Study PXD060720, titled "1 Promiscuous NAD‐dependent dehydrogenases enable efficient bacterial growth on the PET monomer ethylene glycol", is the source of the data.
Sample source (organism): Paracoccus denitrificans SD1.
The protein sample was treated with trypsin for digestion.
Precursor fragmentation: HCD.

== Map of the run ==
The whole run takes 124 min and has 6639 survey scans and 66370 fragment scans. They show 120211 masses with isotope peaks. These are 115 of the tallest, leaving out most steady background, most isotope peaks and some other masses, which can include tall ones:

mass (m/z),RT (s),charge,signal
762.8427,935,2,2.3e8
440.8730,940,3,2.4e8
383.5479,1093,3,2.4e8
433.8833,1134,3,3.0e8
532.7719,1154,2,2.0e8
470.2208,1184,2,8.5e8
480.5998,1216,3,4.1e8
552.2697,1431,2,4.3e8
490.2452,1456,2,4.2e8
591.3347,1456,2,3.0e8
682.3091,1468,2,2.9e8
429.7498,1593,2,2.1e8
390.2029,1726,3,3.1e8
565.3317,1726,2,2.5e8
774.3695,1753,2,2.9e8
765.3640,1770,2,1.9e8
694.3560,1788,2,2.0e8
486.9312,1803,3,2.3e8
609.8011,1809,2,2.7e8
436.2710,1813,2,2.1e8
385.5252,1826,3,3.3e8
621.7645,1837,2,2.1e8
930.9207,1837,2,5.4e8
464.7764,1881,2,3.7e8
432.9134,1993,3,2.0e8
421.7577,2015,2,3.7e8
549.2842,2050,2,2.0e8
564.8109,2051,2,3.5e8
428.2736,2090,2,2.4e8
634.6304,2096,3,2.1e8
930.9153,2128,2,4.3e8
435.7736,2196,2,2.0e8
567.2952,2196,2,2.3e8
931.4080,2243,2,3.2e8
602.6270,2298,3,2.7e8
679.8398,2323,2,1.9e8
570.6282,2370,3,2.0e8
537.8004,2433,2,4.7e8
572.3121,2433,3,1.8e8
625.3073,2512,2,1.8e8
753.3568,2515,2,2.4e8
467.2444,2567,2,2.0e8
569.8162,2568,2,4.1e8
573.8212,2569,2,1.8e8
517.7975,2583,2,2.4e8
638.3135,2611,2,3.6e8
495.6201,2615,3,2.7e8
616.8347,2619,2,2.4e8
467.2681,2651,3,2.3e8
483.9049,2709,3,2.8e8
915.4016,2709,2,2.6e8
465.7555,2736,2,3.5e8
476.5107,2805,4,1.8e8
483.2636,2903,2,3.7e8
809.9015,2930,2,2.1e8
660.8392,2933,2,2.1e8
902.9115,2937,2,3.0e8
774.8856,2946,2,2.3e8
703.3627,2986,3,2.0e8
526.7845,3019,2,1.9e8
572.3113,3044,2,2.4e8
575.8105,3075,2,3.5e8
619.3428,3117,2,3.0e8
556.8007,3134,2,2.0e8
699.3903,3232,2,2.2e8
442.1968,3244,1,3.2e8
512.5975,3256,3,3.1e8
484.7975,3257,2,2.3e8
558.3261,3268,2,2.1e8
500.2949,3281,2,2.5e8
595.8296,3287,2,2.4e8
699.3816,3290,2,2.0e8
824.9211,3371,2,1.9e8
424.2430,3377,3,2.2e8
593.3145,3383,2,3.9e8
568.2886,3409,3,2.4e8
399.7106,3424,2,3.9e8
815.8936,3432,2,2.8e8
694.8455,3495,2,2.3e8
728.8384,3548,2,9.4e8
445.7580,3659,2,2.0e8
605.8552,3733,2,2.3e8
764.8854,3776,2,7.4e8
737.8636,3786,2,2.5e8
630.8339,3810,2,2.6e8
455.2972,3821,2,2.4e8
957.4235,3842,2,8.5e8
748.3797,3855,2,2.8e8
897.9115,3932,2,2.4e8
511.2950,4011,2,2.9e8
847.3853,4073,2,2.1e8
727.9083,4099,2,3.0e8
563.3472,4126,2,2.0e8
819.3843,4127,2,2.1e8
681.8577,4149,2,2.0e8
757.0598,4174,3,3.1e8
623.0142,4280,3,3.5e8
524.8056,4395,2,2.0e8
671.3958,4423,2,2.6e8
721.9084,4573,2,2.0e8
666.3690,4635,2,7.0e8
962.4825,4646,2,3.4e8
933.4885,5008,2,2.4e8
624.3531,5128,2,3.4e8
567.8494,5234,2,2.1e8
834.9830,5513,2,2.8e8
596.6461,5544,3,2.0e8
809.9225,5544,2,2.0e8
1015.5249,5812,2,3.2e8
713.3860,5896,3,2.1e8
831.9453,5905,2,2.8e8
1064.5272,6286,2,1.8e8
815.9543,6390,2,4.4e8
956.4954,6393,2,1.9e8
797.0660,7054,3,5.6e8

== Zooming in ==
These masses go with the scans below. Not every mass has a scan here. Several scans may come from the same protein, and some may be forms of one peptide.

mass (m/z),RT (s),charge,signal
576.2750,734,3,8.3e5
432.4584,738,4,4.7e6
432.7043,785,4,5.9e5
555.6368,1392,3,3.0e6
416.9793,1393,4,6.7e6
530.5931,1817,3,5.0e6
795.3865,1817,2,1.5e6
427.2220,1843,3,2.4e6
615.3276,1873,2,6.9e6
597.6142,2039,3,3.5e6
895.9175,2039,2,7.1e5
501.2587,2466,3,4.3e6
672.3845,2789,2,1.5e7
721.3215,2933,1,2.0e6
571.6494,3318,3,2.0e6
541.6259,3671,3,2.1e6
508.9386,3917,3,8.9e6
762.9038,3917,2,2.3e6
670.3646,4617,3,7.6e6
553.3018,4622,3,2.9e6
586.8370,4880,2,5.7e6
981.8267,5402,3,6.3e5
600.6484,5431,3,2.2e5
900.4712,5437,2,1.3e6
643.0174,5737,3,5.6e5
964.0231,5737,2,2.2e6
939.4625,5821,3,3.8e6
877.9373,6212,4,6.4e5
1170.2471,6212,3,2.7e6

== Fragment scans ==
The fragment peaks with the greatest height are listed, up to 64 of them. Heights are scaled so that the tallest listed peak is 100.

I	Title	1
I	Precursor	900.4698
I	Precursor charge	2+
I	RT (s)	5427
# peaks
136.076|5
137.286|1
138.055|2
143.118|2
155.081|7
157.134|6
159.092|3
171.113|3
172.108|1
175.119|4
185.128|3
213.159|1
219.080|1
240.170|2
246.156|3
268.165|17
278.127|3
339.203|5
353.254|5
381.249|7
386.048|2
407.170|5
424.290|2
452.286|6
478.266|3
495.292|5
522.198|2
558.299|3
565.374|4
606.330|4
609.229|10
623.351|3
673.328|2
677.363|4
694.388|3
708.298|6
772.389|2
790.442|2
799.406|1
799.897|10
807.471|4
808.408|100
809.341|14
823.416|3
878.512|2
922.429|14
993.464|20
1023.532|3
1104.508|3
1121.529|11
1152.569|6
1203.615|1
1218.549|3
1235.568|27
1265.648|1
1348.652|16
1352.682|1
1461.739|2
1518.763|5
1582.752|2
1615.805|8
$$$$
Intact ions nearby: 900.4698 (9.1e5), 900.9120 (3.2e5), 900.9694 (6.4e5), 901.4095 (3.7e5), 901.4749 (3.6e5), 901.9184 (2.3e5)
Explained peaks: [(143.12, "int(GL-CO)"), (155.08, "int(PG)"), (157.13, "a2"), (171.11, "int(GL)"), (175.12, "y1"), (185.13, "b2"), (268.17, "int(LPG)"), (278.13, "y2"), (339.20, "b4"), (381.25, "int(LPGL)"), (407.17, "y3"), (424.29, "a5"), (452.29, "b5"), (495.29, "int(PGLLN)"), (522.20, "y4"), (565.37, "b6"), (609.23, "y5"), (623.35, "int(PGLLNQ)"), (708.30, "y6"), (790.44, "b8-NH3"), (799.41, "y15-H2O(2+)"), (799.90, "y15-NH3(2+)"), (807.47, "b8"), (808.41, "y15(2+)"), (809.34, "y7"), (878.51, "b9"), (922.43, "y8"), (993.46, "y9"), (1104.51, "y10-NH3"), (1121.53, "y10"), (1218.55, "y11-NH3"), (1235.57, "y11"), (1348.65, "y12"), (1461.74, "y13"), (1518.76, "y14"), (1615.81, "y15")]
Best hit: ALPGLLNQALTVSDECR
Probability: 0.90
Source protein: Glutamine--fructose-6-phosphate aminotransferase [isomerizing] (glmS, A1AZN7)
Probably mixed in: AM(+15.99)DDSIETVFLMADAR, 2+, precursor 900.91. Ions: b2 219.08, y2 246.16, y7 823.42, y9 1023.53, y10 1152.57, y11 1265.65, y12 1352.68

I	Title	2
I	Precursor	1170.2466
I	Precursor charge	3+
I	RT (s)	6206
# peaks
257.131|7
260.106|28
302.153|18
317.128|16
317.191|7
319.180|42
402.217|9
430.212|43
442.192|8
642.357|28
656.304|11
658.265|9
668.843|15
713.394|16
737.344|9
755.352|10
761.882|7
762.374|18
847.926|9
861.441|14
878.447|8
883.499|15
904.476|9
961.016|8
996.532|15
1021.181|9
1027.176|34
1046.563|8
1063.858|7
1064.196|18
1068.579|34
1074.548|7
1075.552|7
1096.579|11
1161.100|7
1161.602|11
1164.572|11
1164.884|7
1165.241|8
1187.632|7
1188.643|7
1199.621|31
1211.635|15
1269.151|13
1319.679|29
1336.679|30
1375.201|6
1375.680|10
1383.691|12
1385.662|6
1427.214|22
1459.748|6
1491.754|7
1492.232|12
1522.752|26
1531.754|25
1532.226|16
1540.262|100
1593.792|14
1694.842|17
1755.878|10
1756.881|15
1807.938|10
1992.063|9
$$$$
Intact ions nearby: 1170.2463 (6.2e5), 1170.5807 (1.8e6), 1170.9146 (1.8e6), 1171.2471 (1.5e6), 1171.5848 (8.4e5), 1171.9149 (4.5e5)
Explained peaks: [(260.11, "int(MQ)"), (302.15, "b3"), (317.13, "int(GMQ)"), (317.19, "y3"), (402.22, "a4"), (430.21, "b4"), (442.19, "int(QPES)"), (642.36, "y6"), (656.30, "b6"), (658.27, "int(PESQTD)"), (668.84, "y13(2+)"), (713.39, "y7"), (761.88, "y14(2+)"), (847.93, "y16(2+)"), (883.50, "y9"), (904.48, "y17(2+)"), (961.02, "y18(2+)"), (996.53, "y19(2+)"), (1068.58, "y11"), (1096.58, "y21(2+)"), (1161.10, "y22(2+)"), (1161.60, "y22(2+) 13C"), (1164.57, "precursor-NH3(3+)"), (1199.62, "y12"), (1211.64, "y23(2+)"), (1269.15, "y24(2+)"), (1319.68, "y25(2+)"), (1336.68, "y13"), (1375.20, "y26-NH3(2+)"), (1383.69, "y26(2+)"), (1427.21, "y27(2+)"), (1491.75, "y28(2+)"), (1522.75, "y14"), (1531.75, "y29-NH3(2+)"), (1532.23, "b29(2+)"), (1540.26, "y29(2+)"), (1593.79, "y15"), (1694.84, "y16"), (1807.94, "y17"), (1992.06, "y19")]
Best hit: LGMQPESQTDTETVALLTAWHMGQGLAPVEAAR
Probability: 0.99
Source protein: Glutamine--fructose-6-phosphate aminotransferase [isomerizing] (glmS, A1AZN7)

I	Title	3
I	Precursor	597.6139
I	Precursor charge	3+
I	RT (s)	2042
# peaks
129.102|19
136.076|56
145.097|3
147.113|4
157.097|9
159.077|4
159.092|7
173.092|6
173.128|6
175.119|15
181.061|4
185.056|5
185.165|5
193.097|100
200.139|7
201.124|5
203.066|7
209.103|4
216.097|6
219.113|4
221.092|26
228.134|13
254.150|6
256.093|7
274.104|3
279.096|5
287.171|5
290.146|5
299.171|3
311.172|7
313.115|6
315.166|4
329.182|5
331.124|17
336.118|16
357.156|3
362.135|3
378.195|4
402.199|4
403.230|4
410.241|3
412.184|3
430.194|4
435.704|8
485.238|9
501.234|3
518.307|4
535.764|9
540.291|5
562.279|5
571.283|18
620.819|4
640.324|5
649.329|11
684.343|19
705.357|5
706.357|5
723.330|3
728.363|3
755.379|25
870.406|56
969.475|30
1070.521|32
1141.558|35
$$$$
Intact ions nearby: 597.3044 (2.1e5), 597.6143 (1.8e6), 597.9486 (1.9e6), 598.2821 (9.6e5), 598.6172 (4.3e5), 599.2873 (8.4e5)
Explained peaks: [(129.10, "int(GV-CO)"), (136.08, "Y immonium"), (145.10, "int(AT-CO)"), (157.10, "int(GV)"), (159.08, "int(SA)"), (173.09, "int(AT)"), (173.13, "int(TV-CO)"), (175.12, "y1"), (185.06, "int(DS-H2O)"), (193.10, "a2"), (201.12, "int(TV)"), (203.07, "int(DS)"), (216.10, "int(SAG)"), (221.09, "b2"), (228.13, "int(AGV)"), (256.09, "int(DSA-H2O)"), (274.10, "int(DSA)"), (279.10, "int(YD)"), (290.15, "y2"), (299.17, "int(AGVA)"), (315.17, "int(SAGV)"), (329.18, "int(GVAT)"), (331.12, "int(DSAG)"), (336.12, "b3"), (378.20, "y7(2+)"), (403.23, "y3"), (435.70, "y8(2+)"), (485.24, "y9(2+)"), (535.76, "y10(2+)"), (540.29, "y4"), (562.28, "y11-H2O(2+)"), (571.28, "y11(2+)"), (620.82, "y12(2+)"), (640.32, "y13-H2O(2+)"), (649.33, "y13(2+)"), (684.34, "y6"), (728.36, "y15(2+)"), (755.38, "y7"), (870.41, "y8"), (969.48, "y9"), (1070.52, "y10"), (1141.56, "y11")]
Best hit: GYDSAGVATVDASGHLDR
Probability: 0.99
Source protein: Glutamine--fructose-6-phosphate aminotransferase [isomerizing] (glmS, A1AZN7)

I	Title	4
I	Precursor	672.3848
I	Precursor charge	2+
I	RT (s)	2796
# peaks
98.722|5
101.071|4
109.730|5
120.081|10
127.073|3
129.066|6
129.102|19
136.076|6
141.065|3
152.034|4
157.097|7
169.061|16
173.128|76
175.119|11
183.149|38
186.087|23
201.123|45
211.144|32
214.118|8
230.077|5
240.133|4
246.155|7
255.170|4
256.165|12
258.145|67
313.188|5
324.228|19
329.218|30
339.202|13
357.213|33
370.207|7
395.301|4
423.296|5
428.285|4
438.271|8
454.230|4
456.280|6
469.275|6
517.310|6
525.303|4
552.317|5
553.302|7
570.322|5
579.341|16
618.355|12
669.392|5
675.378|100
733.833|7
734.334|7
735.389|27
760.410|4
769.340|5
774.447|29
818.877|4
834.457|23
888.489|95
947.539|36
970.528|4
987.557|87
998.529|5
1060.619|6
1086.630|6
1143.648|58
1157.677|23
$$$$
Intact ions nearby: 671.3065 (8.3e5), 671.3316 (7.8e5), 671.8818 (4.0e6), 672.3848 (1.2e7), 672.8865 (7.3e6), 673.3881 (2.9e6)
Explained peaks: [(129.10, "int(VG-CO)"), (157.10, "int(VG)"), (173.13, "a2"), (175.12, "y1"), (201.12, "b2"), (214.12, "int(VN)"), (240.13, "b3-H2O"), (246.16, "y2"), (256.17, "int(VGV)"), (258.15, "b3"), (313.19, "int(VVN)"), (329.22, "a4"), (339.20, "b4-H2O"), (357.21, "b4"), (370.21, "int(GVVN)"), (428.29, "a5"), (438.27, "b5-H2O"), (456.28, "b5"), (517.31, "y5"), (552.32, "b6-H2O"), (553.30, "b6-NH3"), (570.32, "b6"), (618.36, "y6"), (669.39, "b7"), (675.38, "y7"), (774.45, "y8"), (888.49, "y9"), (970.53, "y10-NH3"), (987.56, "y10"), (1086.63, "y11"), (1143.65, "y12")]
Best hit: TVGVVNVGTSAIAR
Probability: 0.99
Source protein: Glutamine--fructose-6-phosphate aminotransferase [isomerizing] (glmS, A1AZN7)
Probably mixed in: GQPILVGTTSIEK, 2+, precursor 671.88. Ions: b2 186.09, y7 735.39, y8 834.46, y9 947.54, y10 1060.62, y11 1157.68

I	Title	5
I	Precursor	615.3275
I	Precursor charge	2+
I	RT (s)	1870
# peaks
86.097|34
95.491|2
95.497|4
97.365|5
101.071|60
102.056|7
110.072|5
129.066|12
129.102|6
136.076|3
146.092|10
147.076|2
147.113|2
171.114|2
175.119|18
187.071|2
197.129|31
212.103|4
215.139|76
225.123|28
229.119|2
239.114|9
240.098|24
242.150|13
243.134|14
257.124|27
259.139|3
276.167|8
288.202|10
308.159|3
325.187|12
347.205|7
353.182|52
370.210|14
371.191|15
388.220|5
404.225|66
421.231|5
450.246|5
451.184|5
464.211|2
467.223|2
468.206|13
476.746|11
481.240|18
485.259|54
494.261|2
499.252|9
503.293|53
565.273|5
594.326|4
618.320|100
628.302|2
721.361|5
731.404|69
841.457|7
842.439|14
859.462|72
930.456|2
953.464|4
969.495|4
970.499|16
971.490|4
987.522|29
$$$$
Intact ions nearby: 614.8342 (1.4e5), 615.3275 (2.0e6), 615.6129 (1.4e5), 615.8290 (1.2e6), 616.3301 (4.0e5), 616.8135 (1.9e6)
Explained peaks: [(86.10, "L/I immonium"), (101.07, "Q immonium"), (102.06, "a1"), (129.07, "int(GA)"), (175.12, "y1"), (215.14, "a2"), (225.12, "b2-H2O"), (229.12, "int(ID)"), (242.15, "int(IQ)"), (243.13, "b2"), (257.12, "int(QQ)"), (259.14, "y2-NH3"), (276.17, "y2"), (347.21, "y3"), (353.18, "b3-H2O"), (370.21, "int(IQQ)"), (371.19, "b3"), (404.23, "y4"), (421.23, "y8-H2O(2+)"), (481.24, "b4-H2O"), (485.26, "y9-H2O(2+)"), (494.26, "y9(2+)"), (499.25, "b4"), (503.29, "y5"), (594.33, "b5-H2O"), (618.32, "y6"), (731.40, "y7"), (841.46, "y8-H2O"), (842.44, "y8-NH3"), (859.46, "y8"), (970.50, "y9-NH3"), (987.52, "y9")]
Best hit: EIQQIDVGATR
Probability: 0.99
Source protein: Glutamine--fructose-6-phosphate aminotransferase [isomerizing] (glmS, A1AZN7)

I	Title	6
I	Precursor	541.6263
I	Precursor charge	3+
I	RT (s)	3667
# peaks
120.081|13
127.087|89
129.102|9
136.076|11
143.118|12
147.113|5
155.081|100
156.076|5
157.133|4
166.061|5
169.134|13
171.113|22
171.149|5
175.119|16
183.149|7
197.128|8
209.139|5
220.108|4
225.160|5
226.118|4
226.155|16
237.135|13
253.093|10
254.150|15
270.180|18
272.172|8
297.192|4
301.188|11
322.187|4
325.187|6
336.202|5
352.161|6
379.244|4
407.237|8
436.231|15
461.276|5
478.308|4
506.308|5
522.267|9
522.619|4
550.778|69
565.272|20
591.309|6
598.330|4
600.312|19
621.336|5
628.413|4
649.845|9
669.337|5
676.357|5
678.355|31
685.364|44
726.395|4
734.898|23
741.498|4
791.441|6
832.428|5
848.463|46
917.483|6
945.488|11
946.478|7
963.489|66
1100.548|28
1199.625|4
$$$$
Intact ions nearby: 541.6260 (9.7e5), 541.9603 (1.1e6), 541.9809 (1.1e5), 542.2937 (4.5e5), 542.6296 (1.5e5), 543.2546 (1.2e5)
Explained peaks: [(120.08, "F immonium"), (127.09, "a2"), (143.12, "int(VA-CO)"), (155.08, "b2"), (169.13, "int(PV-CO)"), (171.11, "int(VA)"), (175.12, "y1"), (197.13, "int(PV)"), (209.14, "int(VH-CO)"), (226.16, "a3"), (237.14, "int(VH)"), (253.09, "int(HN(+0.98))"), (254.15, "b3"), (270.18, "int(VAV)"), (297.19, "a4"), (322.19, "y2"), (325.19, "b4"), (336.20, "int(VVH)"), (352.16, "int(VHN(+0.98))"), (407.24, "int(AVVH)"), (436.23, "y3"), (522.62, "y14(3+)"), (550.78, "y9(2+)"), (565.27, "y4"), (591.31, "y10-H2O(2+)"), (600.31, "y10(2+)"), (649.85, "y11(2+)"), (676.36, "y12-H2O(2+)"), (678.36, "y5"), (685.36, "y12(2+)"), (734.90, "y13(2+)"), (791.44, "y6"), (832.43, "b9"), (848.46, "y7"), (963.49, "y8"), (1100.55, "y9"), (1199.63, "y10")]
Best hit: GPVAVVHN(+0.98)GIIENFR
Probability: 0.99
Source protein: Glutamine--fructose-6-phosphate aminotransferase [isomerizing] (glmS, A1AZN7)

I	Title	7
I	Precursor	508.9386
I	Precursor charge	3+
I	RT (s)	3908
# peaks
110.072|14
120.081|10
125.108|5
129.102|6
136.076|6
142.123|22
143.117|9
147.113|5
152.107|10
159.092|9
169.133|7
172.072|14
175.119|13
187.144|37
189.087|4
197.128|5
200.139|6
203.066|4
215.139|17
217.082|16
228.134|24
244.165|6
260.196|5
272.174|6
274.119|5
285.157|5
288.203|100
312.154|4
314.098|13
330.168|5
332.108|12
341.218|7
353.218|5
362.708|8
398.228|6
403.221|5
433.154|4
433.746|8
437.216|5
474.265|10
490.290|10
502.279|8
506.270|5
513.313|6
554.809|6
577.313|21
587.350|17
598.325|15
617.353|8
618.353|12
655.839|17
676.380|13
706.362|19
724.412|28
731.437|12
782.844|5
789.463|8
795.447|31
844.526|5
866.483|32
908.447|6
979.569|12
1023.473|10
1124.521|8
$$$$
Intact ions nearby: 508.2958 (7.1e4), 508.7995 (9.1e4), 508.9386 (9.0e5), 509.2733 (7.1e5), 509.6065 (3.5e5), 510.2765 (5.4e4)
Explained peaks: [(110.07, "H immonium"), (175.12, "y1"), (187.14, "a2"), (189.09, "int(TD-CO)"), (197.13, "b2-H2O"), (203.07, "int(DS)"), (215.14, "b2"), (217.08, "int(TD)"), (288.20, "y2"), (312.15, "b3-H2O"), (314.10, "int(DSE-H2O)"), (330.17, "b3"), (332.11, "int(DSE)"), (362.71, "y6(2+)"), (398.23, "y7(2+)"), (433.15, "int(TDSE)"), (433.75, "y8(2+)"), (437.22, "int(HLAD)"), (474.27, "y4"), (490.29, "y9(2+)"), (554.81, "y10(2+)"), (587.35, "y5"), (598.33, "y11(2+)"), (655.84, "y12(2+)"), (706.36, "y13(2+)"), (724.41, "y6"), (795.45, "y7"), (866.48, "y8"), (979.57, "y9")]
Best hit: LTDSELAAHLADLR
Probability: 0.99
Source protein: Glutamine--fructose-6-phosphate aminotransferase [isomerizing] (glmS, A1AZN7)

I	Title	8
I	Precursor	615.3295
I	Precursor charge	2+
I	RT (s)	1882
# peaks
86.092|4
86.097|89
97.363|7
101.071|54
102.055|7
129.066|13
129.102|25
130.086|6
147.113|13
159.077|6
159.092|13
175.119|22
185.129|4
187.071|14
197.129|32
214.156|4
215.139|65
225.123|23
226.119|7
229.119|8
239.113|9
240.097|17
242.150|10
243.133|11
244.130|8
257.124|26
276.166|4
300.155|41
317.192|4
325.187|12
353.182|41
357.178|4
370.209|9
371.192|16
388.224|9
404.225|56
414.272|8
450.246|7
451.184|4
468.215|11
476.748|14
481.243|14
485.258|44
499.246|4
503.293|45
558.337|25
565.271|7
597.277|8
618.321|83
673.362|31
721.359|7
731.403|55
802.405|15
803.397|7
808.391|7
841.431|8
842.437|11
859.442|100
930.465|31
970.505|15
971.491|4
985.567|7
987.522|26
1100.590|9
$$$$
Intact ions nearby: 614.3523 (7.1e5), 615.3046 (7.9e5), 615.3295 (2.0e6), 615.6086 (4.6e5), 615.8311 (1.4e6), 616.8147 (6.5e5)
The same precursor as scan 5 and at about the same time. The peaks in common include scan 5's b4, y1, y2, y4, y5, y6, y7 and y9.
Explained peaks: [(86.10, "L/I immonium"), (101.07, "Q immonium"), (102.06, "a1"), (129.07, "int(GA)"), (175.12, "y1"), (214.16, "int(IQ-CO)"), (215.14, "a2"), (225.12, "b2-H2O"), (229.12, "int(ID)"), (242.15, "int(IQ)"), (243.13, "b2"), (257.12, "int(QQ)"), (276.17, "y2"), (353.18, "b3-H2O"), (357.18, "int(QID)"), (370.21, "int(IQQ)"), (371.19, "b3"), (404.23, "y4"), (481.24, "b4-H2O"), (485.26, "y9-H2O(2+)"), (499.25, "b4"), (503.29, "y5"), (618.32, "y6"), (731.40, "y7"), (842.44, "y8-NH3"), (987.52, "y9")]
Best hit: EIQQIDVGATR
Probability: 0.99
Source protein: Glutamine--fructose-6-phosphate aminotransferase [isomerizing] (glmS, A1AZN7)

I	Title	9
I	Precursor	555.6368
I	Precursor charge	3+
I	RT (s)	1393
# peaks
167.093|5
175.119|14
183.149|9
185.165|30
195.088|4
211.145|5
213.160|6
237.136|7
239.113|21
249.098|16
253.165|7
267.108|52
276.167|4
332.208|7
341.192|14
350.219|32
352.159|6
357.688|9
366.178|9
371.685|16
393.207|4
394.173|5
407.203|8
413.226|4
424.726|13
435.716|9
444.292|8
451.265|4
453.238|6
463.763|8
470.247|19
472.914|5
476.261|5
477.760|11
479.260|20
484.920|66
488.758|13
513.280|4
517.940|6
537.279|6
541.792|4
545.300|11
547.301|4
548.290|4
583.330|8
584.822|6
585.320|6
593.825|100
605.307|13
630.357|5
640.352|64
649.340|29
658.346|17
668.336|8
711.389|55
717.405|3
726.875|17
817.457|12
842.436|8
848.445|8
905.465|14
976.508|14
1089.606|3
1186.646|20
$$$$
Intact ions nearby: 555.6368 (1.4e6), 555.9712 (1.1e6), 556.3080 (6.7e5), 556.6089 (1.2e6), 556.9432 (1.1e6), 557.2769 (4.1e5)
Explained peaks: [(167.09, "int(GH-CO)"), (175.12, "y1"), (183.15, "int(PL-CO)"), (185.17, "a2"), (195.09, "int(GH)"), (211.15, "int(PL)"), (213.16, "b2"), (237.14, "int(VH)"), (239.11, "int(HT)"), (249.10, "int(HE-H2O)"), (267.11, "int(HE)"), (276.17, "y2"), (332.21, "b3-H2O"), (350.22, "b3"), (366.18, "int(VHE)"), (413.23, "y3"), (424.73, "y8(2+)"), (451.27, "a4"), (453.24, "y9(2+)"), (470.25, "y4"), (476.26, "int(PLAGH)"), (477.76, "b9(2+)"), (479.26, "b4"), (484.92, "y14(3+)"), (488.76, "y10(2+)"), (513.28, "b10(2+)"), (517.94, "y15(3+)"), (541.79, "b11(2+)"), (545.30, "y11(2+)"), (547.30, "int(PLAGHA)"), (583.33, "y5"), (584.82, "y12-H2O(2+)"), (585.32, "y12-H2O(2+) 13C"), (593.83, "y12(2+)"), (640.35, "y6"), (649.34, "y13-H2O(2+)"), (658.35, "y13(2+)"), (711.39, "y7"), (726.88, "y14(2+)"), (817.46, "b8"), (848.45, "y8"), (905.47, "y9"), (976.51, "y10"), (1186.65, "y12")]
Best hit: LVHEPLAGHAGIGHTR
Probability: 0.99
Source protein: Glutamine--fructose-6-phosphate aminotransferase [isomerizing] (glmS, A1AZN7)

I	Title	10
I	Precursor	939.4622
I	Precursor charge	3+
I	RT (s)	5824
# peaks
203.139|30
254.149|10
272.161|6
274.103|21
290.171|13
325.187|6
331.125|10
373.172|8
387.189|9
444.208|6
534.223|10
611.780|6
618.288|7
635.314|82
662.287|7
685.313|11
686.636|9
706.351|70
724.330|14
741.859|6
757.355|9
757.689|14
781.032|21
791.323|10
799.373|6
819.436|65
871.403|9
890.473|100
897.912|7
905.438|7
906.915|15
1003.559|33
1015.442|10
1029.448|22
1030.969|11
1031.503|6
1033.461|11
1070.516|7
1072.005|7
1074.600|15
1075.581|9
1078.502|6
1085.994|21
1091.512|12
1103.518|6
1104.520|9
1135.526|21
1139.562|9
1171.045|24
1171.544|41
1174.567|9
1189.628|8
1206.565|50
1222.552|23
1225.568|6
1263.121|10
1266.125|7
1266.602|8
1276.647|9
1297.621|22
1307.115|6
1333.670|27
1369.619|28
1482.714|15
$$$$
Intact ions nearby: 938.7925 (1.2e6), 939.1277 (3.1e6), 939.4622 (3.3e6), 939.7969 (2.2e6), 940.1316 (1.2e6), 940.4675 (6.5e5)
Explained peaks: [(274.10, "int(SDA)"), (331.13, "int(GSDA)"), (373.17, "int(LGSD)"), (387.19, "int(SDAI)"), (611.78, "b13(2+)"), (618.29, "y5-NH3"), (635.31, "y5"), (685.31, "b14(2+)"), (706.35, "y6"), (741.86, "b15(2+)"), (819.44, "y7"), (871.40, "b18(2+)"), (890.47, "y8"), (897.91, "b19-H2O(2+)"), (906.92, "b19(2+)"), (1003.56, "y9"), (1074.60, "y10"), (1091.51, "b12"), (1139.56, "b24(2+)"), (1189.63, "y11"), (1222.55, "b13"), (1276.65, "y12"), (1333.67, "y13"), (1369.62, "b14"), (1482.71, "b15")]
Best hit: GSPLAVGHGEGEMFLGSDAIALAPFTDR as its M+1 isotope
Probability: 0.99
Source protein: Glutamine--fructose-6-phosphate aminotransferase [isomerizing] (glmS, A1AZN7)

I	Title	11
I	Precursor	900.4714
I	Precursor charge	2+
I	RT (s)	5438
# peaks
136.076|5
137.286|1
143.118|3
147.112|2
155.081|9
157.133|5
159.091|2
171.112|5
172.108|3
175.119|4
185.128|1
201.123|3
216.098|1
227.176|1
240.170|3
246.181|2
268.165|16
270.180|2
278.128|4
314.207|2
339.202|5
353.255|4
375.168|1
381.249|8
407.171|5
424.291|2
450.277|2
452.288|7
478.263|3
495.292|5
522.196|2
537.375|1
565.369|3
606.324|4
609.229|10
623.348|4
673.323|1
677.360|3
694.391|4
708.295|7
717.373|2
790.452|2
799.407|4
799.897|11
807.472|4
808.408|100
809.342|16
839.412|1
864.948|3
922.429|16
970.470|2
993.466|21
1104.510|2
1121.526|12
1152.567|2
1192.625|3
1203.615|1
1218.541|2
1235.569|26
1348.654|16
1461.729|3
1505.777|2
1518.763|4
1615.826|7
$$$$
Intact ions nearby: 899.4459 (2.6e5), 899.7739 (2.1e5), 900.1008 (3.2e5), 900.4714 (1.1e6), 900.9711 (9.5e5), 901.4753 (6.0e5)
The same precursor as scan 1 and at about the same time. Recurring here: scan 1's y9, y10, y11, y12, y13, y14, y15 and y15(2+).
Explained peaks: [(143.12, "int(GL-CO)"), (155.08, "int(PG)"), (157.13, "a2"), (171.11, "int(GL)"), (175.12, "y1"), (185.13, "b2"), (201.12, "int(TV)"), (227.18, "int(LL)"), (268.17, "int(LPG)"), (278.13, "y2"), (314.21, "int(LTV)"), (339.20, "b4"), (381.25, "int(LPGL)"), (407.17, "y3"), (424.29, "a5"), (452.29, "b5"), (495.29, "int(PGLLN)"), (522.20, "y4"), (537.38, "a6"), (565.37, "b6"), (609.23, "y5"), (623.35, "int(PGLLNQ)"), (708.30, "y6"), (790.45, "b8-NH3"), (799.41, "y15-H2O(2+)"), (799.90, "y15-NH3(2+)"), (807.47, "b8"), (808.41, "y15(2+)"), (809.34, "y7"), (864.95, "y16(2+)"), (922.43, "y8"), (993.47, "y9"), (1104.51, "y10-NH3"), (1121.53, "y10"), (1218.54, "y11-NH3"), (1235.57, "y11"), (1348.65, "y12"), (1461.73, "y13"), (1505.78, "b15-NH3"), (1518.76, "y14"), (1615.83, "y15")]
Best hit: ALPGLLNQALTVSDECR
Probability: 0.90
Source protein: Glutamine--fructose-6-phosphate aminotransferase [isomerizing] (glmS, A1AZN7)

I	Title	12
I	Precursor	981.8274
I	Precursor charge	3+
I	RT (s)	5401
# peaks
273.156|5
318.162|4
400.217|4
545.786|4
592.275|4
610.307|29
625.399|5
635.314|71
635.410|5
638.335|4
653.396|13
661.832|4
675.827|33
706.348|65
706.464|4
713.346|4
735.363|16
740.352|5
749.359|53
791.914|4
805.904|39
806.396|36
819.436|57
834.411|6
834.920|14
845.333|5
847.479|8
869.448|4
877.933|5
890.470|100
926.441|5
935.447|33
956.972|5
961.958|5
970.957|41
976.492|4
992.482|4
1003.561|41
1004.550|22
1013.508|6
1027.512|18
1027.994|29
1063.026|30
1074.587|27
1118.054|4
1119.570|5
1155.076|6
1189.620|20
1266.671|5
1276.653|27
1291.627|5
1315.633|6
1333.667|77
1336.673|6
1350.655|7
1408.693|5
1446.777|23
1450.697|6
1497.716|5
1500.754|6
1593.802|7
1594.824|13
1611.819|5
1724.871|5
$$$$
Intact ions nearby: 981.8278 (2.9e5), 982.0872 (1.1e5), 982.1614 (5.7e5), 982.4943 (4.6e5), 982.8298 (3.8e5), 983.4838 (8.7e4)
Explained peaks: [(273.16, "b3"), (318.16, "y5(2+)"), (545.79, "b12(2+)"), (610.31, "b13(2+)"), (625.40, "a7"), (635.31, "y5"), (653.40, "b7"), (675.83, "b14(2+)"), (706.35, "y6"), (740.35, "b15-H2O(2+)"), (749.36, "b15(2+)"), (805.90, "b16(2+)"), (819.44, "y7"), (834.41, "b17(2+)"), (847.48, "b9"), (877.93, "b18(2+)"), (890.47, "y8"), (926.44, "b19-H2O(2+)"), (935.45, "b19(2+)"), (961.96, "b20-H2O(2+)"), (970.96, "b20(2+)"), (1003.56, "y9"), (1027.51, "b21(2+)"), (1063.03, "b22(2+)"), (1074.59, "y10"), (1119.57, "b23(2+)"), (1155.08, "b24(2+)"), (1189.62, "y11"), (1276.65, "y12"), (1333.67, "y13"), (1350.66, "b14"), (1446.78, "y14"), (1497.72, "b15"), (1593.80, "y15"), (1724.87, "y16")]
Best hit: KGSPLAVGHGEGEMFLGSDAIALAPFTDR
Probability: 0.99
Source protein: Glutamine--fructose-6-phosphate aminotransferase [isomerizing] (glmS, A1AZN7)

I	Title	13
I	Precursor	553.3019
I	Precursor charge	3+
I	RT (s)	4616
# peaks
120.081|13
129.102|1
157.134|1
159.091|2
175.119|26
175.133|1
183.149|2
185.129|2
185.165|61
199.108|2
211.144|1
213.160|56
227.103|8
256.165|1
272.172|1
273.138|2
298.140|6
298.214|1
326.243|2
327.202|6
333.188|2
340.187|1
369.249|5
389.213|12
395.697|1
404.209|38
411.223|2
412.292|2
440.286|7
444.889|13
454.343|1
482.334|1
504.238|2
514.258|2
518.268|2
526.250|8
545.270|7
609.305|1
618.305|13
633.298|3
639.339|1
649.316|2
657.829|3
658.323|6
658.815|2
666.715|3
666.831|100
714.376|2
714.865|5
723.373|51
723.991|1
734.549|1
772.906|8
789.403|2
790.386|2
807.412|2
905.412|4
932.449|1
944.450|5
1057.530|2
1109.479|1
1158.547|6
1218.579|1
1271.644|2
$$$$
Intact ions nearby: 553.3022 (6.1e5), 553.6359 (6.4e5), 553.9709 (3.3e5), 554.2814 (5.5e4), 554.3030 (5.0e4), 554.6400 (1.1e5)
Explained peaks: [(120.08, "F immonium"), (157.13, "int(AL-CO)"), (175.12, "y1"), (183.15, "int(LP-CO)"), (185.13, "int(AL)"), (185.17, "a2"), (199.11, "int(PE-CO)"), (211.14, "int(LP)"), (213.16, "b2"), (227.10, "int(PE)"), (298.14, "int(PEA)"), (326.24, "b3"), (340.19, "int(LPE)"), (389.21, "y3"), (395.70, "y6-NH3(2+)"), (404.21, "y6(2+)"), (411.22, "int(LPEA)"), (444.89, "y11(3+)"), (504.24, "y4"), (518.27, "y8(2+)"), (526.25, "int(PEALD)"), (545.27, "y9-NH3(2+)"), (609.31, "y10-H2O(2+)"), (618.31, "y10(2+)"), (657.83, "y11-H2O(2+)"), (658.32, "y11-NH3(2+)"), (666.83, "y11(2+)"), (714.87, "y12-NH3(2+)"), (723.37, "y12(2+)"), (772.91, "y13(2+)"), (789.40, "y6-H2O"), (790.39, "y6-NH3"), (807.41, "y6"), (905.41, "y7-NH3"), (1218.58, "y10-NH3")]
Best hit: IVLPEALDFRDVDR
Probability: 0.99
Source protein: Glutamine--fructose-6-phosphate aminotransferase [isomerizing] (glmS, A1AZN7)

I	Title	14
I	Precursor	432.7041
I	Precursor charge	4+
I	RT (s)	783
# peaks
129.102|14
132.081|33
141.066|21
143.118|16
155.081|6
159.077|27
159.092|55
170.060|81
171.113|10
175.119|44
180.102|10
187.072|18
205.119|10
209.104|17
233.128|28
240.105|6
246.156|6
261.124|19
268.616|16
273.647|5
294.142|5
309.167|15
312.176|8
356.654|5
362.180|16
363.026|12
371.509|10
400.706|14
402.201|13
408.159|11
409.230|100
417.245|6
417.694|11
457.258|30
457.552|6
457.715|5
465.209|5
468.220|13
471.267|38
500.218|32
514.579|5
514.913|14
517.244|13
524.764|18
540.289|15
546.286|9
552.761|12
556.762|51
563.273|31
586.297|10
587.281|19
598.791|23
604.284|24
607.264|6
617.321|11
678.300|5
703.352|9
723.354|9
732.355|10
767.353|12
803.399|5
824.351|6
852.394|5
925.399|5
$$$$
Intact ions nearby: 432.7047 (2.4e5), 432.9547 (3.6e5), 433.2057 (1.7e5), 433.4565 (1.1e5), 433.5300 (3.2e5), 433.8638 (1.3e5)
Explained peaks: [(159.09, "W immonium"), (175.12, "y1"), (205.12, "y3(2+)"), (273.65, "y4(2+)"), (309.17, "y5(2+)"), (312.18, "y2"), (402.20, "y7(2+)"), (409.23, "y3"), (457.72, "y8-H2O(2+)"), (514.58, "y15(3+)"), (517.24, "y9(2+)"), (546.29, "y4"), (552.76, "y10(2+)"), (617.32, "y5"), (732.36, "y6"), (803.40, "y7"), (925.40, "b9")]
Best hit: WATHGAATEAN(+0.98)AHPHR
Probability: 0.99
Source protein: Glutamine--fructose-6-phosphate aminotransferase [isomerizing] (glmS, A1AZN7)

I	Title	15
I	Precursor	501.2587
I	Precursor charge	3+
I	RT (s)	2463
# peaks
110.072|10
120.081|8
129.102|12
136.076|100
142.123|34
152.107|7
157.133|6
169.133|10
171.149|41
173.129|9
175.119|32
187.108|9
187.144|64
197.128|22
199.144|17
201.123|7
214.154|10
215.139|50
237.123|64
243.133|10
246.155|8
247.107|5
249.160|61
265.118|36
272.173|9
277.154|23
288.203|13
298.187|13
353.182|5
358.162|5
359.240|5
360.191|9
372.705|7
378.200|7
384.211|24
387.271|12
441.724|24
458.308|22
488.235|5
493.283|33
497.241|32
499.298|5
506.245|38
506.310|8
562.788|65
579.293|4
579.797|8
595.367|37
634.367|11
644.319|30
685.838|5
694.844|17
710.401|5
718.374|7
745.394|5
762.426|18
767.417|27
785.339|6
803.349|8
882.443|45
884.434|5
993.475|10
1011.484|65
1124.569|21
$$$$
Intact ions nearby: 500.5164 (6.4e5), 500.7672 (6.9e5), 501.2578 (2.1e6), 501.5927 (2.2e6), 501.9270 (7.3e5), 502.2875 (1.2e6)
Explained peaks: [(110.07, "H immonium"), (136.08, "Y immonium"), (175.12, "y1"), (187.14, "a2"), (197.13, "b2-H2O"), (215.14, "b2"), (237.12, "int(TY-CO)"), (243.13, "int(LE)"), (247.11, "int(TY-H2O)"), (249.16, "int(YL-CO)"), (265.12, "int(TY)"), (277.15, "int(YL)"), (288.20, "y2"), (298.19, "y5(2+)"), (358.16, "int(LED)"), (360.19, "b3-H2O"), (378.20, "b3"), (384.21, "y7(2+)"), (387.27, "y3"), (441.72, "y8(2+)"), (458.31, "y4"), (497.24, "y9-H2O(2+)"), (506.25, "y9(2+)"), (562.79, "y10(2+)"), (595.37, "y5"), (644.32, "y11(2+)"), (685.84, "y12-H2O(2+)"), (694.84, "y12(2+)"), (710.40, "y6"), (767.42, "y7"), (882.44, "y8"), (993.48, "y9-H2O"), (1011.48, "y9"), (1124.57, "y10")]
Best hit: ITYLEDGDHAVIR
Probability: 0.99
Source protein: Glutamine--fructose-6-phosphate aminotransferase [isomerizing] (glmS, A1AZN7)

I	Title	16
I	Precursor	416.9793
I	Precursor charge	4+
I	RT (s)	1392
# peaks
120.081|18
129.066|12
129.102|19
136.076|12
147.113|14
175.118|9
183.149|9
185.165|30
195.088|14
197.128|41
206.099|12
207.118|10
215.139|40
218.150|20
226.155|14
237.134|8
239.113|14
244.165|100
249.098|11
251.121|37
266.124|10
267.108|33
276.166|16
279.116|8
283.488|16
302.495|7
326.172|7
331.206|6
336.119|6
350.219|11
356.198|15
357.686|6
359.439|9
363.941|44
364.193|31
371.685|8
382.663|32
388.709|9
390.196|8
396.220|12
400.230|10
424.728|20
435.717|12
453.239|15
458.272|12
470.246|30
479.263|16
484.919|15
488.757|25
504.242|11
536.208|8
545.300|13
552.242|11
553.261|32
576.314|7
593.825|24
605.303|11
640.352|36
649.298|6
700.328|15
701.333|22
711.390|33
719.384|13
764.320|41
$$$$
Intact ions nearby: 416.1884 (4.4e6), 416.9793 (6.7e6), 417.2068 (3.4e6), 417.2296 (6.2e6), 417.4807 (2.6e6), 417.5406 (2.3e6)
The same neutral mass as scan 9, at another charge and at about the same time. Shared peaks include scan 9's y6, y7, y8(2+), y9(2+), y10(2+), y11(2+), y12(2+) and y14(3+).
Explained peaks: [(175.12, "y1"), (185.17, "a2"), (207.12, "y3(2+)"), (266.12, "int(AGH)"), (276.17, "y2"), (283.49, "y8(3+)"), (302.50, "y9(3+)"), (326.17, "y10(3+)"), (350.22, "b3"), (356.20, "y7(2+)"), (363.94, "y14(4+)"), (364.19, "y14(4+) 13C"), (388.71, "y15(4+)"), (396.22, "y12(3+)"), (400.23, "b8-H2O(2+)"), (424.73, "y8(2+)"), (453.24, "y9(2+)"), (470.25, "y4"), (479.26, "b4"), (484.92, "y14(3+)"), (488.76, "y10(2+)"), (545.30, "y11(2+)"), (576.31, "b5"), (593.83, "y12(2+)"), (640.35, "y6"), (711.39, "y7")]
Best hit: LVHEPLAGHAGIGHTR
Probability: 0.99
Source protein: Glutamine--fructose-6-phosphate aminotransferase [isomerizing] (glmS, A1AZN7)

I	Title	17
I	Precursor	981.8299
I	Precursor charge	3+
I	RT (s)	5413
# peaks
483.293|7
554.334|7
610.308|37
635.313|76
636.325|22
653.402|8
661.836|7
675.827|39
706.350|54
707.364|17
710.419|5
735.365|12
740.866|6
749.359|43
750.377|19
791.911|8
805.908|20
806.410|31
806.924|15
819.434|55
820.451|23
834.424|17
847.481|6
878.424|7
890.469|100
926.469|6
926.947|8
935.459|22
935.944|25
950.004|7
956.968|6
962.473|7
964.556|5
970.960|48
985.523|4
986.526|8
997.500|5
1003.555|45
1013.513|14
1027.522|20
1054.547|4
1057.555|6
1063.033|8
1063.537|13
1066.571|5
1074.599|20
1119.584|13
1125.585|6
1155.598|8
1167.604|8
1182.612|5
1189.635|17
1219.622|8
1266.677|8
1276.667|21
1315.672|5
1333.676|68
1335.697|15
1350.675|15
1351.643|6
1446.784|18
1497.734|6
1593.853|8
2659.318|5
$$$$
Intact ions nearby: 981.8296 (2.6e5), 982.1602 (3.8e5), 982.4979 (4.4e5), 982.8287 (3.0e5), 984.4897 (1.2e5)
Same precursor as scan 12 and at about the same time. Shared peaks include that scan's y7, y8, y9, y10, y11, y12, y13 and y14.
Explained peaks: [(483.29, "b5"), (554.33, "b6"), (610.31, "b13(2+)"), (635.31, "y5"), (653.40, "b7"), (675.83, "b14(2+)"), (706.35, "y6"), (710.42, "b8"), (749.36, "b15(2+)"), (805.91, "b16(2+)"), (806.41, "b16(2+) 13C"), (819.43, "y7"), (834.42, "b17(2+)"), (847.48, "b9"), (890.47, "y8"), (926.95, "b19-NH3(2+)"), (935.46, "b19(2+)"), (970.96, "b20(2+)"), (986.53, "y9-NH3"), (1003.56, "y9"), (1027.52, "b21(2+)"), (1057.56, "y10-NH3"), (1063.03, "b22(2+)"), (1063.54, "b22(2+) 13C"), (1074.60, "y10"), (1119.58, "b23(2+)"), (1189.64, "y11"), (1219.62, "b13"), (1276.67, "y12"), (1315.67, "y13-H2O"), (1333.68, "y13"), (1446.78, "y14"), (1497.73, "b15"), (1593.85, "y15")]
Best hit: KGSPLAVGHGEGEMFLGSDAIALAPFTDR
Probability: 0.99
Source protein: Glutamine--fructose-6-phosphate aminotransferase [isomerizing] (glmS, A1AZN7)

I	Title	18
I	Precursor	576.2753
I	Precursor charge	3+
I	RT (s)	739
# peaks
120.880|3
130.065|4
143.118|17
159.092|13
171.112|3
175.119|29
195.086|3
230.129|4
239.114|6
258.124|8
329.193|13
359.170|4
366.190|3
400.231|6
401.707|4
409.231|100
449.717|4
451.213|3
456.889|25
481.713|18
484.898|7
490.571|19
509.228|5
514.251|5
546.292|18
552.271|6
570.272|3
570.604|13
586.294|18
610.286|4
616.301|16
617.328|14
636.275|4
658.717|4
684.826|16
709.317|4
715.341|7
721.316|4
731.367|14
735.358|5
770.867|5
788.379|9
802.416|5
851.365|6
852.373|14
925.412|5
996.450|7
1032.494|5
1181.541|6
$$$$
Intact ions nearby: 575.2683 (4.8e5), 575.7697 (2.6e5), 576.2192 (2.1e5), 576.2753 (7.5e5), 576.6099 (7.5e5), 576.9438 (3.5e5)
Against scan 14, this peptide measures about 0.98 Da lighter. Shared peaks include scan 14's b9, y1, y3, y4 and y5. Moved by the same mass, divided by the ion's charge: that scan's y6 to 731.37, y7 to 802.42, y7(2+) to 401.71, y10(2+) to 552.27, y15(3+) to 514.25.
Explained peaks: [(159.09, "W immonium"), (175.12, "y1"), (195.09, "int(HG)"), (230.13, "a2"), (239.11, "int(TH)"), (258.12, "b2"), (359.17, "b3"), (366.19, "y6(2+)"), (401.71, "y7(2+)"), (409.23, "y3"), (456.89, "y13(3+)"), (490.57, "y14(3+)"), (514.25, "y15(3+)"), (546.29, "y4"), (552.27, "y10(2+)"), (570.27, "precursor-H2O(3+)"), (570.60, "precursor-NH3(3+)"), (616.30, "y12(2+)"), (617.33, "y5"), (684.83, "y13(2+)"), (731.37, "y6"), (735.36, "y14(2+)"), (770.87, "y15(2+)"), (802.42, "y7"), (925.41, "b9"), (996.45, "b10"), (1032.49, "y9"), (1181.54, "b12")]
Best hit: WATHGAATEANAHPHR
Probability: 0.99
Source protein: Glutamine--fructose-6-phosphate aminotransferase [isomerizing] (glmS, A1AZN7)

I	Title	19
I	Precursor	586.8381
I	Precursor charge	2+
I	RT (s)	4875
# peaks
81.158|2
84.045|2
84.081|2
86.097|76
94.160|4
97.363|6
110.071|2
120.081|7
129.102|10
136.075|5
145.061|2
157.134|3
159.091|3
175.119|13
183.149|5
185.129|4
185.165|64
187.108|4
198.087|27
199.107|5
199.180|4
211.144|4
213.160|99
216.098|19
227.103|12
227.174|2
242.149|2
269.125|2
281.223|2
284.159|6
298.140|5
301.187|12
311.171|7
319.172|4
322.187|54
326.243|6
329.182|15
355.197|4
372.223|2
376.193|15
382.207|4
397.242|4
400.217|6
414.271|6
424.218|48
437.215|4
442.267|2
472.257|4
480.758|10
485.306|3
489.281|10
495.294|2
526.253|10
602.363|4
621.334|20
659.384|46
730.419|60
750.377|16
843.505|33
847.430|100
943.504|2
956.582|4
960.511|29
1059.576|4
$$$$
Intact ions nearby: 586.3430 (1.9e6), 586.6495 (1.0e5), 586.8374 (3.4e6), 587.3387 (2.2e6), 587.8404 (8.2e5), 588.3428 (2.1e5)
Relative to scan 13, the neutral mass is about 485.22 Da lighter. The peaks in common include scan 13's b2, b3 and y1. Moved by the same mass, divided by the ion's charge: that scan's y6 to 322.19 (y2 here), y11(2+) to 424.22 (y7(2+) here), y12(2+) to 480.76 (y8(2+) here).
Explained peaks: [(84.05, "E-H2O immonium"), (86.10, "L/I immonium"), (120.08, "F immonium"), (157.13, "int(AL-CO)"), (175.12, "y1"), (183.15, "int(LP-CO)"), (185.13, "int(AL)"), (185.17, "a2"), (199.11, "int(PE-CO)"), (211.14, "int(LP)"), (213.16, "b2"), (227.10, "int(PE)"), (298.14, "int(PEA)"), (311.17, "y5(2+)"), (322.19, "y2"), (326.24, "b3"), (424.22, "y7(2+)"), (437.22, "y3"), (480.76, "y8(2+)"), (526.25, "int(PEALD)"), (621.33, "y5"), (750.38, "y6"), (847.43, "y7"), (960.51, "y8"), (1059.58, "y9")]
Best hit: IVLPEALDFR
Probability: 0.99
Source protein: Glutamine--fructose-6-phosphate aminotransferase [isomerizing] (glmS, A1AZN7)
Probably mixed in: GSALLAGLLGGSR, 2+, precursor 586.34. Ions: b2 145.06, b3 216.10, y3 319.17, b4 329.18, y4 376.19, b5 442.27, y5 489.28, y6 602.36, y7 659.38, y8 730.42, y9 843.51, y10 956.58

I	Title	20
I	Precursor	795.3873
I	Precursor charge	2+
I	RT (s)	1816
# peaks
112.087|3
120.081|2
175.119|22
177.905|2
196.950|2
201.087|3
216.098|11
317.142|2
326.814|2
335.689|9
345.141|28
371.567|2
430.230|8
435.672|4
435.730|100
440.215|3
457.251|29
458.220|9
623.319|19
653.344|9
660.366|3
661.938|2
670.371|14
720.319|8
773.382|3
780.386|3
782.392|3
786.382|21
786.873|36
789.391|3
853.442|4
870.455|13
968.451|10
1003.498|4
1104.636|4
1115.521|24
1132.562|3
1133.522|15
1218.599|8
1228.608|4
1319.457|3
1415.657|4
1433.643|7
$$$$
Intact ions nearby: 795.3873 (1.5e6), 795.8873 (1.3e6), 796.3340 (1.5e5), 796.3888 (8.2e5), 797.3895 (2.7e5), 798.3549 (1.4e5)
Explained peaks: [(112.09, "R-NH3 immonium"), (120.08, "F immonium"), (175.12, "y1"), (201.09, "int(AE)"), (216.10, "b3"), (317.14, "a4"), (345.14, "b4"), (430.23, "a5"), (435.73, "y8(2+)"), (440.22, "b5-H2O"), (457.25, "y4"), (458.22, "b5"), (623.32, "y11(2+)"), (653.34, "y6-NH3"), (670.37, "y6"), (720.32, "b7"), (782.39, "y7-NH3"), (786.38, "precursor-H2O(2+)"), (786.87, "precursor-NH3(2+)"), (870.46, "y8"), (968.45, "y9-NH3"), (1115.52, "b11-H2O"), (1133.52, "b11"), (1228.61, "y11-NH3"), (1415.66, "b14")]
Best hit: SGAEIFDAEGRPANR
Probability: 0.99
Source protein: Glutamine--fructose-6-phosphate aminotransferase [isomerizing] (glmS, A1AZN7)

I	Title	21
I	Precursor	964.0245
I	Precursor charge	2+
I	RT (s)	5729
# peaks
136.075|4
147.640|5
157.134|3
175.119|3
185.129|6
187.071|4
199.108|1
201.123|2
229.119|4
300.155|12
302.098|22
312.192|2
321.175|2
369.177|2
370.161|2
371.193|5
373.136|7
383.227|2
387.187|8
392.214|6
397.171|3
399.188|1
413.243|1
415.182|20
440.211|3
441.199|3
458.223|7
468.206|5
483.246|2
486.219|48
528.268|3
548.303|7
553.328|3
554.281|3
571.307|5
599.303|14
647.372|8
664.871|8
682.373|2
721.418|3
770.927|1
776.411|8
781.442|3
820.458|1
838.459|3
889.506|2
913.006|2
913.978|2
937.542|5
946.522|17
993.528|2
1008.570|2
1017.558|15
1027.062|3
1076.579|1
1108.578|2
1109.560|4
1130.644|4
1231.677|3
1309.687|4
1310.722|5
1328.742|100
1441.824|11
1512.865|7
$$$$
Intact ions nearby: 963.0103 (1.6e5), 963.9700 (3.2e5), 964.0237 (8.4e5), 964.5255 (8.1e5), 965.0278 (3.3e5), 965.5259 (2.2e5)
Explained peaks: [(157.13, "int(IA-CO)"), (185.13, "int(IA)"), (187.07, "b2"), (199.11, "int(PT)"), (201.12, "int(DI-CO)"), (229.12, "int(DI)"), (300.16, "int(ADI)"), (302.10, "b3"), (312.19, "int(LPT)"), (321.18, "y3"), (371.19, "int(ADIA)"), (383.23, "int(ALPT)"), (387.19, "a4"), (392.21, "y4"), (397.17, "b4-H2O"), (415.18, "b4"), (458.22, "a5"), (468.21, "b5-H2O"), (486.22, "b5"), (548.30, "y6"), (571.31, "a6"), (599.30, "b6"), (647.37, "y7"), (664.87, "y14(2+)"), (721.42, "y15(2+)"), (776.41, "y8"), (889.51, "y9"), (946.52, "y10"), (1017.56, "y11"), (1130.64, "y12"), (1231.68, "y13"), (1310.72, "y14-H2O"), (1328.74, "y14"), (1441.82, "y15"), (1512.87, "y16")]
Best hit: DADIALPTLAGIEVGVASSK
Probability: 0.99
Source protein: Glutamine--fructose-6-phosphate aminotransferase [isomerizing] (glmS, A1AZN7)

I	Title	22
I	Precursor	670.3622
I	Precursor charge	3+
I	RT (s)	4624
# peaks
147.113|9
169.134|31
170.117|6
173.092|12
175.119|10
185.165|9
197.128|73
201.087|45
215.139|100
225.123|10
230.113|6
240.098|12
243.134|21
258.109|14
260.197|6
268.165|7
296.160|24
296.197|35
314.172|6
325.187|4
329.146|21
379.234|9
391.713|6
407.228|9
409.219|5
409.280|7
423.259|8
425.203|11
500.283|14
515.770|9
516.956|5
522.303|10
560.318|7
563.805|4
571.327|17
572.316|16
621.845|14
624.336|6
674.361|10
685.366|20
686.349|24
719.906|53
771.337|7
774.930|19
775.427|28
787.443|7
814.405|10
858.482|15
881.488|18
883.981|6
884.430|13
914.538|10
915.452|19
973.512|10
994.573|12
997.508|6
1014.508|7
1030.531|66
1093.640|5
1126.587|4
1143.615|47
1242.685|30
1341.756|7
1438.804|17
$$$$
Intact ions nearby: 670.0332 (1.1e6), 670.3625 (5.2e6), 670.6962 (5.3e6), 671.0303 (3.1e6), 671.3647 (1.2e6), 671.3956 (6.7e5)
Explained peaks: [(147.11, "y1"), (169.13, "int(PV-CO)"), (173.09, "int(AE-CO)"), (197.13, "int(PV)"), (201.09, "int(AE)"), (215.14, "a2"), (225.12, "b2-H2O"), (230.11, "int(EQ-CO)"), (240.10, "int(EQ-H2O)"), (243.13, "b2"), (258.11, "int(EQ)"), (260.20, "y2"), (296.16, "b3-H2O"), (296.20, "int(PVV)"), (314.17, "b3"), (325.19, "int(QPV)"), (329.15, "int(AEQ)"), (409.28, "int(PVVL)"), (423.26, "y3"), (425.20, "b4-H2O"), (515.77, "y9(2+)"), (560.32, "y4"), (572.32, "y10(2+)"), (621.85, "y11(2+)"), (674.36, "y5"), (719.91, "y13(2+)"), (774.93, "y14-H2O(2+)"), (775.43, "y14-NH3(2+)"), (787.44, "y6"), (858.48, "y7"), (883.98, "y16(2+)"), (973.51, "y8"), (1030.53, "y9"), (1126.59, "y10-NH3"), (1143.62, "y10"), (1242.69, "y11"), (1341.76, "y12"), (1438.80, "y13")]
Best hit: EIAEQPVVLGDALNHYIK
Probability: 0.99
Source protein: Glutamine--fructose-6-phosphate aminotransferase [isomerizing] (glmS, A1AZN7)
Probably mixed in: SALHLYPVLVTQDAPLDR, 3+, precursor 670.03. Ions: y1 175.12, b4 409.22, y4 500.28, b5 522.30, b6 685.37, y6 686.35, y7 814.41, b8 881.49, y8 915.45, b9 994.57, b10 1093.64

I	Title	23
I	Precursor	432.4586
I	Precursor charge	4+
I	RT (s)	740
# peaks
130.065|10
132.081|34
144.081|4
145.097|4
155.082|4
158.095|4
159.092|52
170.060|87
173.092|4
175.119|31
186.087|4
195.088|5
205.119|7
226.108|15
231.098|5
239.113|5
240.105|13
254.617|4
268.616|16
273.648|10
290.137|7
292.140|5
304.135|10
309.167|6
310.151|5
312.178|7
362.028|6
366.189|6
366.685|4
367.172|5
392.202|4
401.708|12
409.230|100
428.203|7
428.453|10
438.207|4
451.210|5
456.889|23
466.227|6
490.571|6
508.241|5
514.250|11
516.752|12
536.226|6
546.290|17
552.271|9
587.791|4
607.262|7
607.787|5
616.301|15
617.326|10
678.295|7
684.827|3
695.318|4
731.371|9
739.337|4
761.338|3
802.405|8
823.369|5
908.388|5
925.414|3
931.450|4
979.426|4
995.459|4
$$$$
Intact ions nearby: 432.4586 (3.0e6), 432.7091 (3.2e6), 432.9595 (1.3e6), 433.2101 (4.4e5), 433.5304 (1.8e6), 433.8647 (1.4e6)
Same neutral mass as scan 18, at another charge and at about the same time. The peaks in common include that scan's y7, y7(2+), y10(2+), y12(2+), y13(2+), y13(3+), y14(3+) and y15(3+).
Explained peaks: [(145.10, "int(AT-CO)"), (155.08, "int(AT-H2O)"), (159.09, "W immonium"), (173.09, "int(AT)"), (175.12, "y1"), (186.09, "int(AN)"), (195.09, "int(HG)"), (205.12, "y3(2+)"), (231.10, "int(TE)"), (239.11, "int(TH)"), (273.65, "y4(2+)"), (292.14, "int(ATH-H2O)"), (309.17, "y5(2+)"), (310.15, "int(ATH)"), (312.18, "y2"), (366.19, "y6(2+)"), (367.17, "int(ATHG)"), (401.71, "y7(2+)"), (409.23, "y3"), (428.20, "precursor-NH3(4+)"), (428.45, "precursor-NH3(4+) 13C"), (456.89, "y13(3+)"), (466.23, "y8(2+)"), (490.57, "y14(3+)"), (508.24, "y9-NH3(2+)"), (514.25, "y15(3+)"), (516.75, "y9(2+)"), (546.29, "y4"), (552.27, "y10(2+)"), (587.79, "y11(2+)"), (607.79, "y12-NH3(2+)"), (616.30, "y12(2+)"), (617.33, "y5"), (684.83, "y13(2+)"), (731.37, "y6"), (802.41, "y7"), (925.41, "b9"), (931.45, "y8")]
Best hit: WATHGAATEANAHPHR
Probability: 0.99
Source protein: Glutamine--fructose-6-phosphate aminotransferase [isomerizing] (glmS, A1AZN7)

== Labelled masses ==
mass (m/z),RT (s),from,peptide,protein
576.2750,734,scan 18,WATHGAATEANAHPHR,glmS
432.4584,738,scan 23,WATHGAATEANAHPHR,glmS
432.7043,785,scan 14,WATHGAATEAN(+0.98)AHPHR,glmS
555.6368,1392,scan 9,LVHEPLAGHAGIGHTR,glmS
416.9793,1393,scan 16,LVHEPLAGHAGIGHTR,glmS
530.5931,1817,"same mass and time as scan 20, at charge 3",SGAEIFDAEGRPANR,glmS
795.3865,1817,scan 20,SGAEIFDAEGRPANR,glmS
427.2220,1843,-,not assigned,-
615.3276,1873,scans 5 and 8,EIQQIDVGATR,glmS
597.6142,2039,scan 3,GYDSAGVATVDASGHLDR,glmS
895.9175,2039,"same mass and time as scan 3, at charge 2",GYDSAGVATVDASGHLDR,glmS
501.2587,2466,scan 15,ITYLEDGDHAVIR,glmS
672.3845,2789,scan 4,TVGVVNVGTSAIAR,glmS
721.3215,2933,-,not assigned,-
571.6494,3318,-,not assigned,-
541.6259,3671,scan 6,GPVAVVHN(+0.98)GIIENFR,glmS
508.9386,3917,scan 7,LTDSELAAHLADLR,glmS
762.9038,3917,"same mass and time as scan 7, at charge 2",LTDSELAAHLADLR,glmS
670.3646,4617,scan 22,EIAEQPVVLGDALNHYIK,glmS
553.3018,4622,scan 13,IVLPEALDFRDVDR,glmS
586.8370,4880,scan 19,IVLPEALDFR,glmS
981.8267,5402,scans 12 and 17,KGSPLAVGHGEGEMFLGSDAIALAPFTDR,glmS
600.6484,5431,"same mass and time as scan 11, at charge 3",ALPGLLNQALTVSDECR,glmS
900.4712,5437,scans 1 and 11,ALPGLLNQALTVSDECR,glmS
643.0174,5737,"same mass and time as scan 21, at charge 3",DADIALPTLAGIEVGVASSK,glmS
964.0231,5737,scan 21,DADIALPTLAGIEVGVASSK,glmS
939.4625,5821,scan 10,GSPLAVGHGEGEMFLGSDAIALAPFTDR as its M+1 isotope,glmS
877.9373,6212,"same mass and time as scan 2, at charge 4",LGMQPESQTDTETVALLTAWHMGQGLAPVEAAR,glmS
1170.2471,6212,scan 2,LGMQPESQTDTETVALLTAWHMGQGLAPVEAAR,glmS

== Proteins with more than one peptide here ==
- Scans 1, 2, 3, 4, 5, 6, 7, 8, 9, 10, 11, 12, 13, 14, 15, 16, 17, 18, 19, 20, 21, 22 and 23: 17 peptides of Glutamine--fructose-6-phosphate aminotransferase [isomerizing] (glmS, A1AZN7). These scans cover residues 28-45, 59-90, 92-106, 115-147, 175-216, 218-243, 256-273, 277-290, 365-398 and 421-451 of its 605 residues.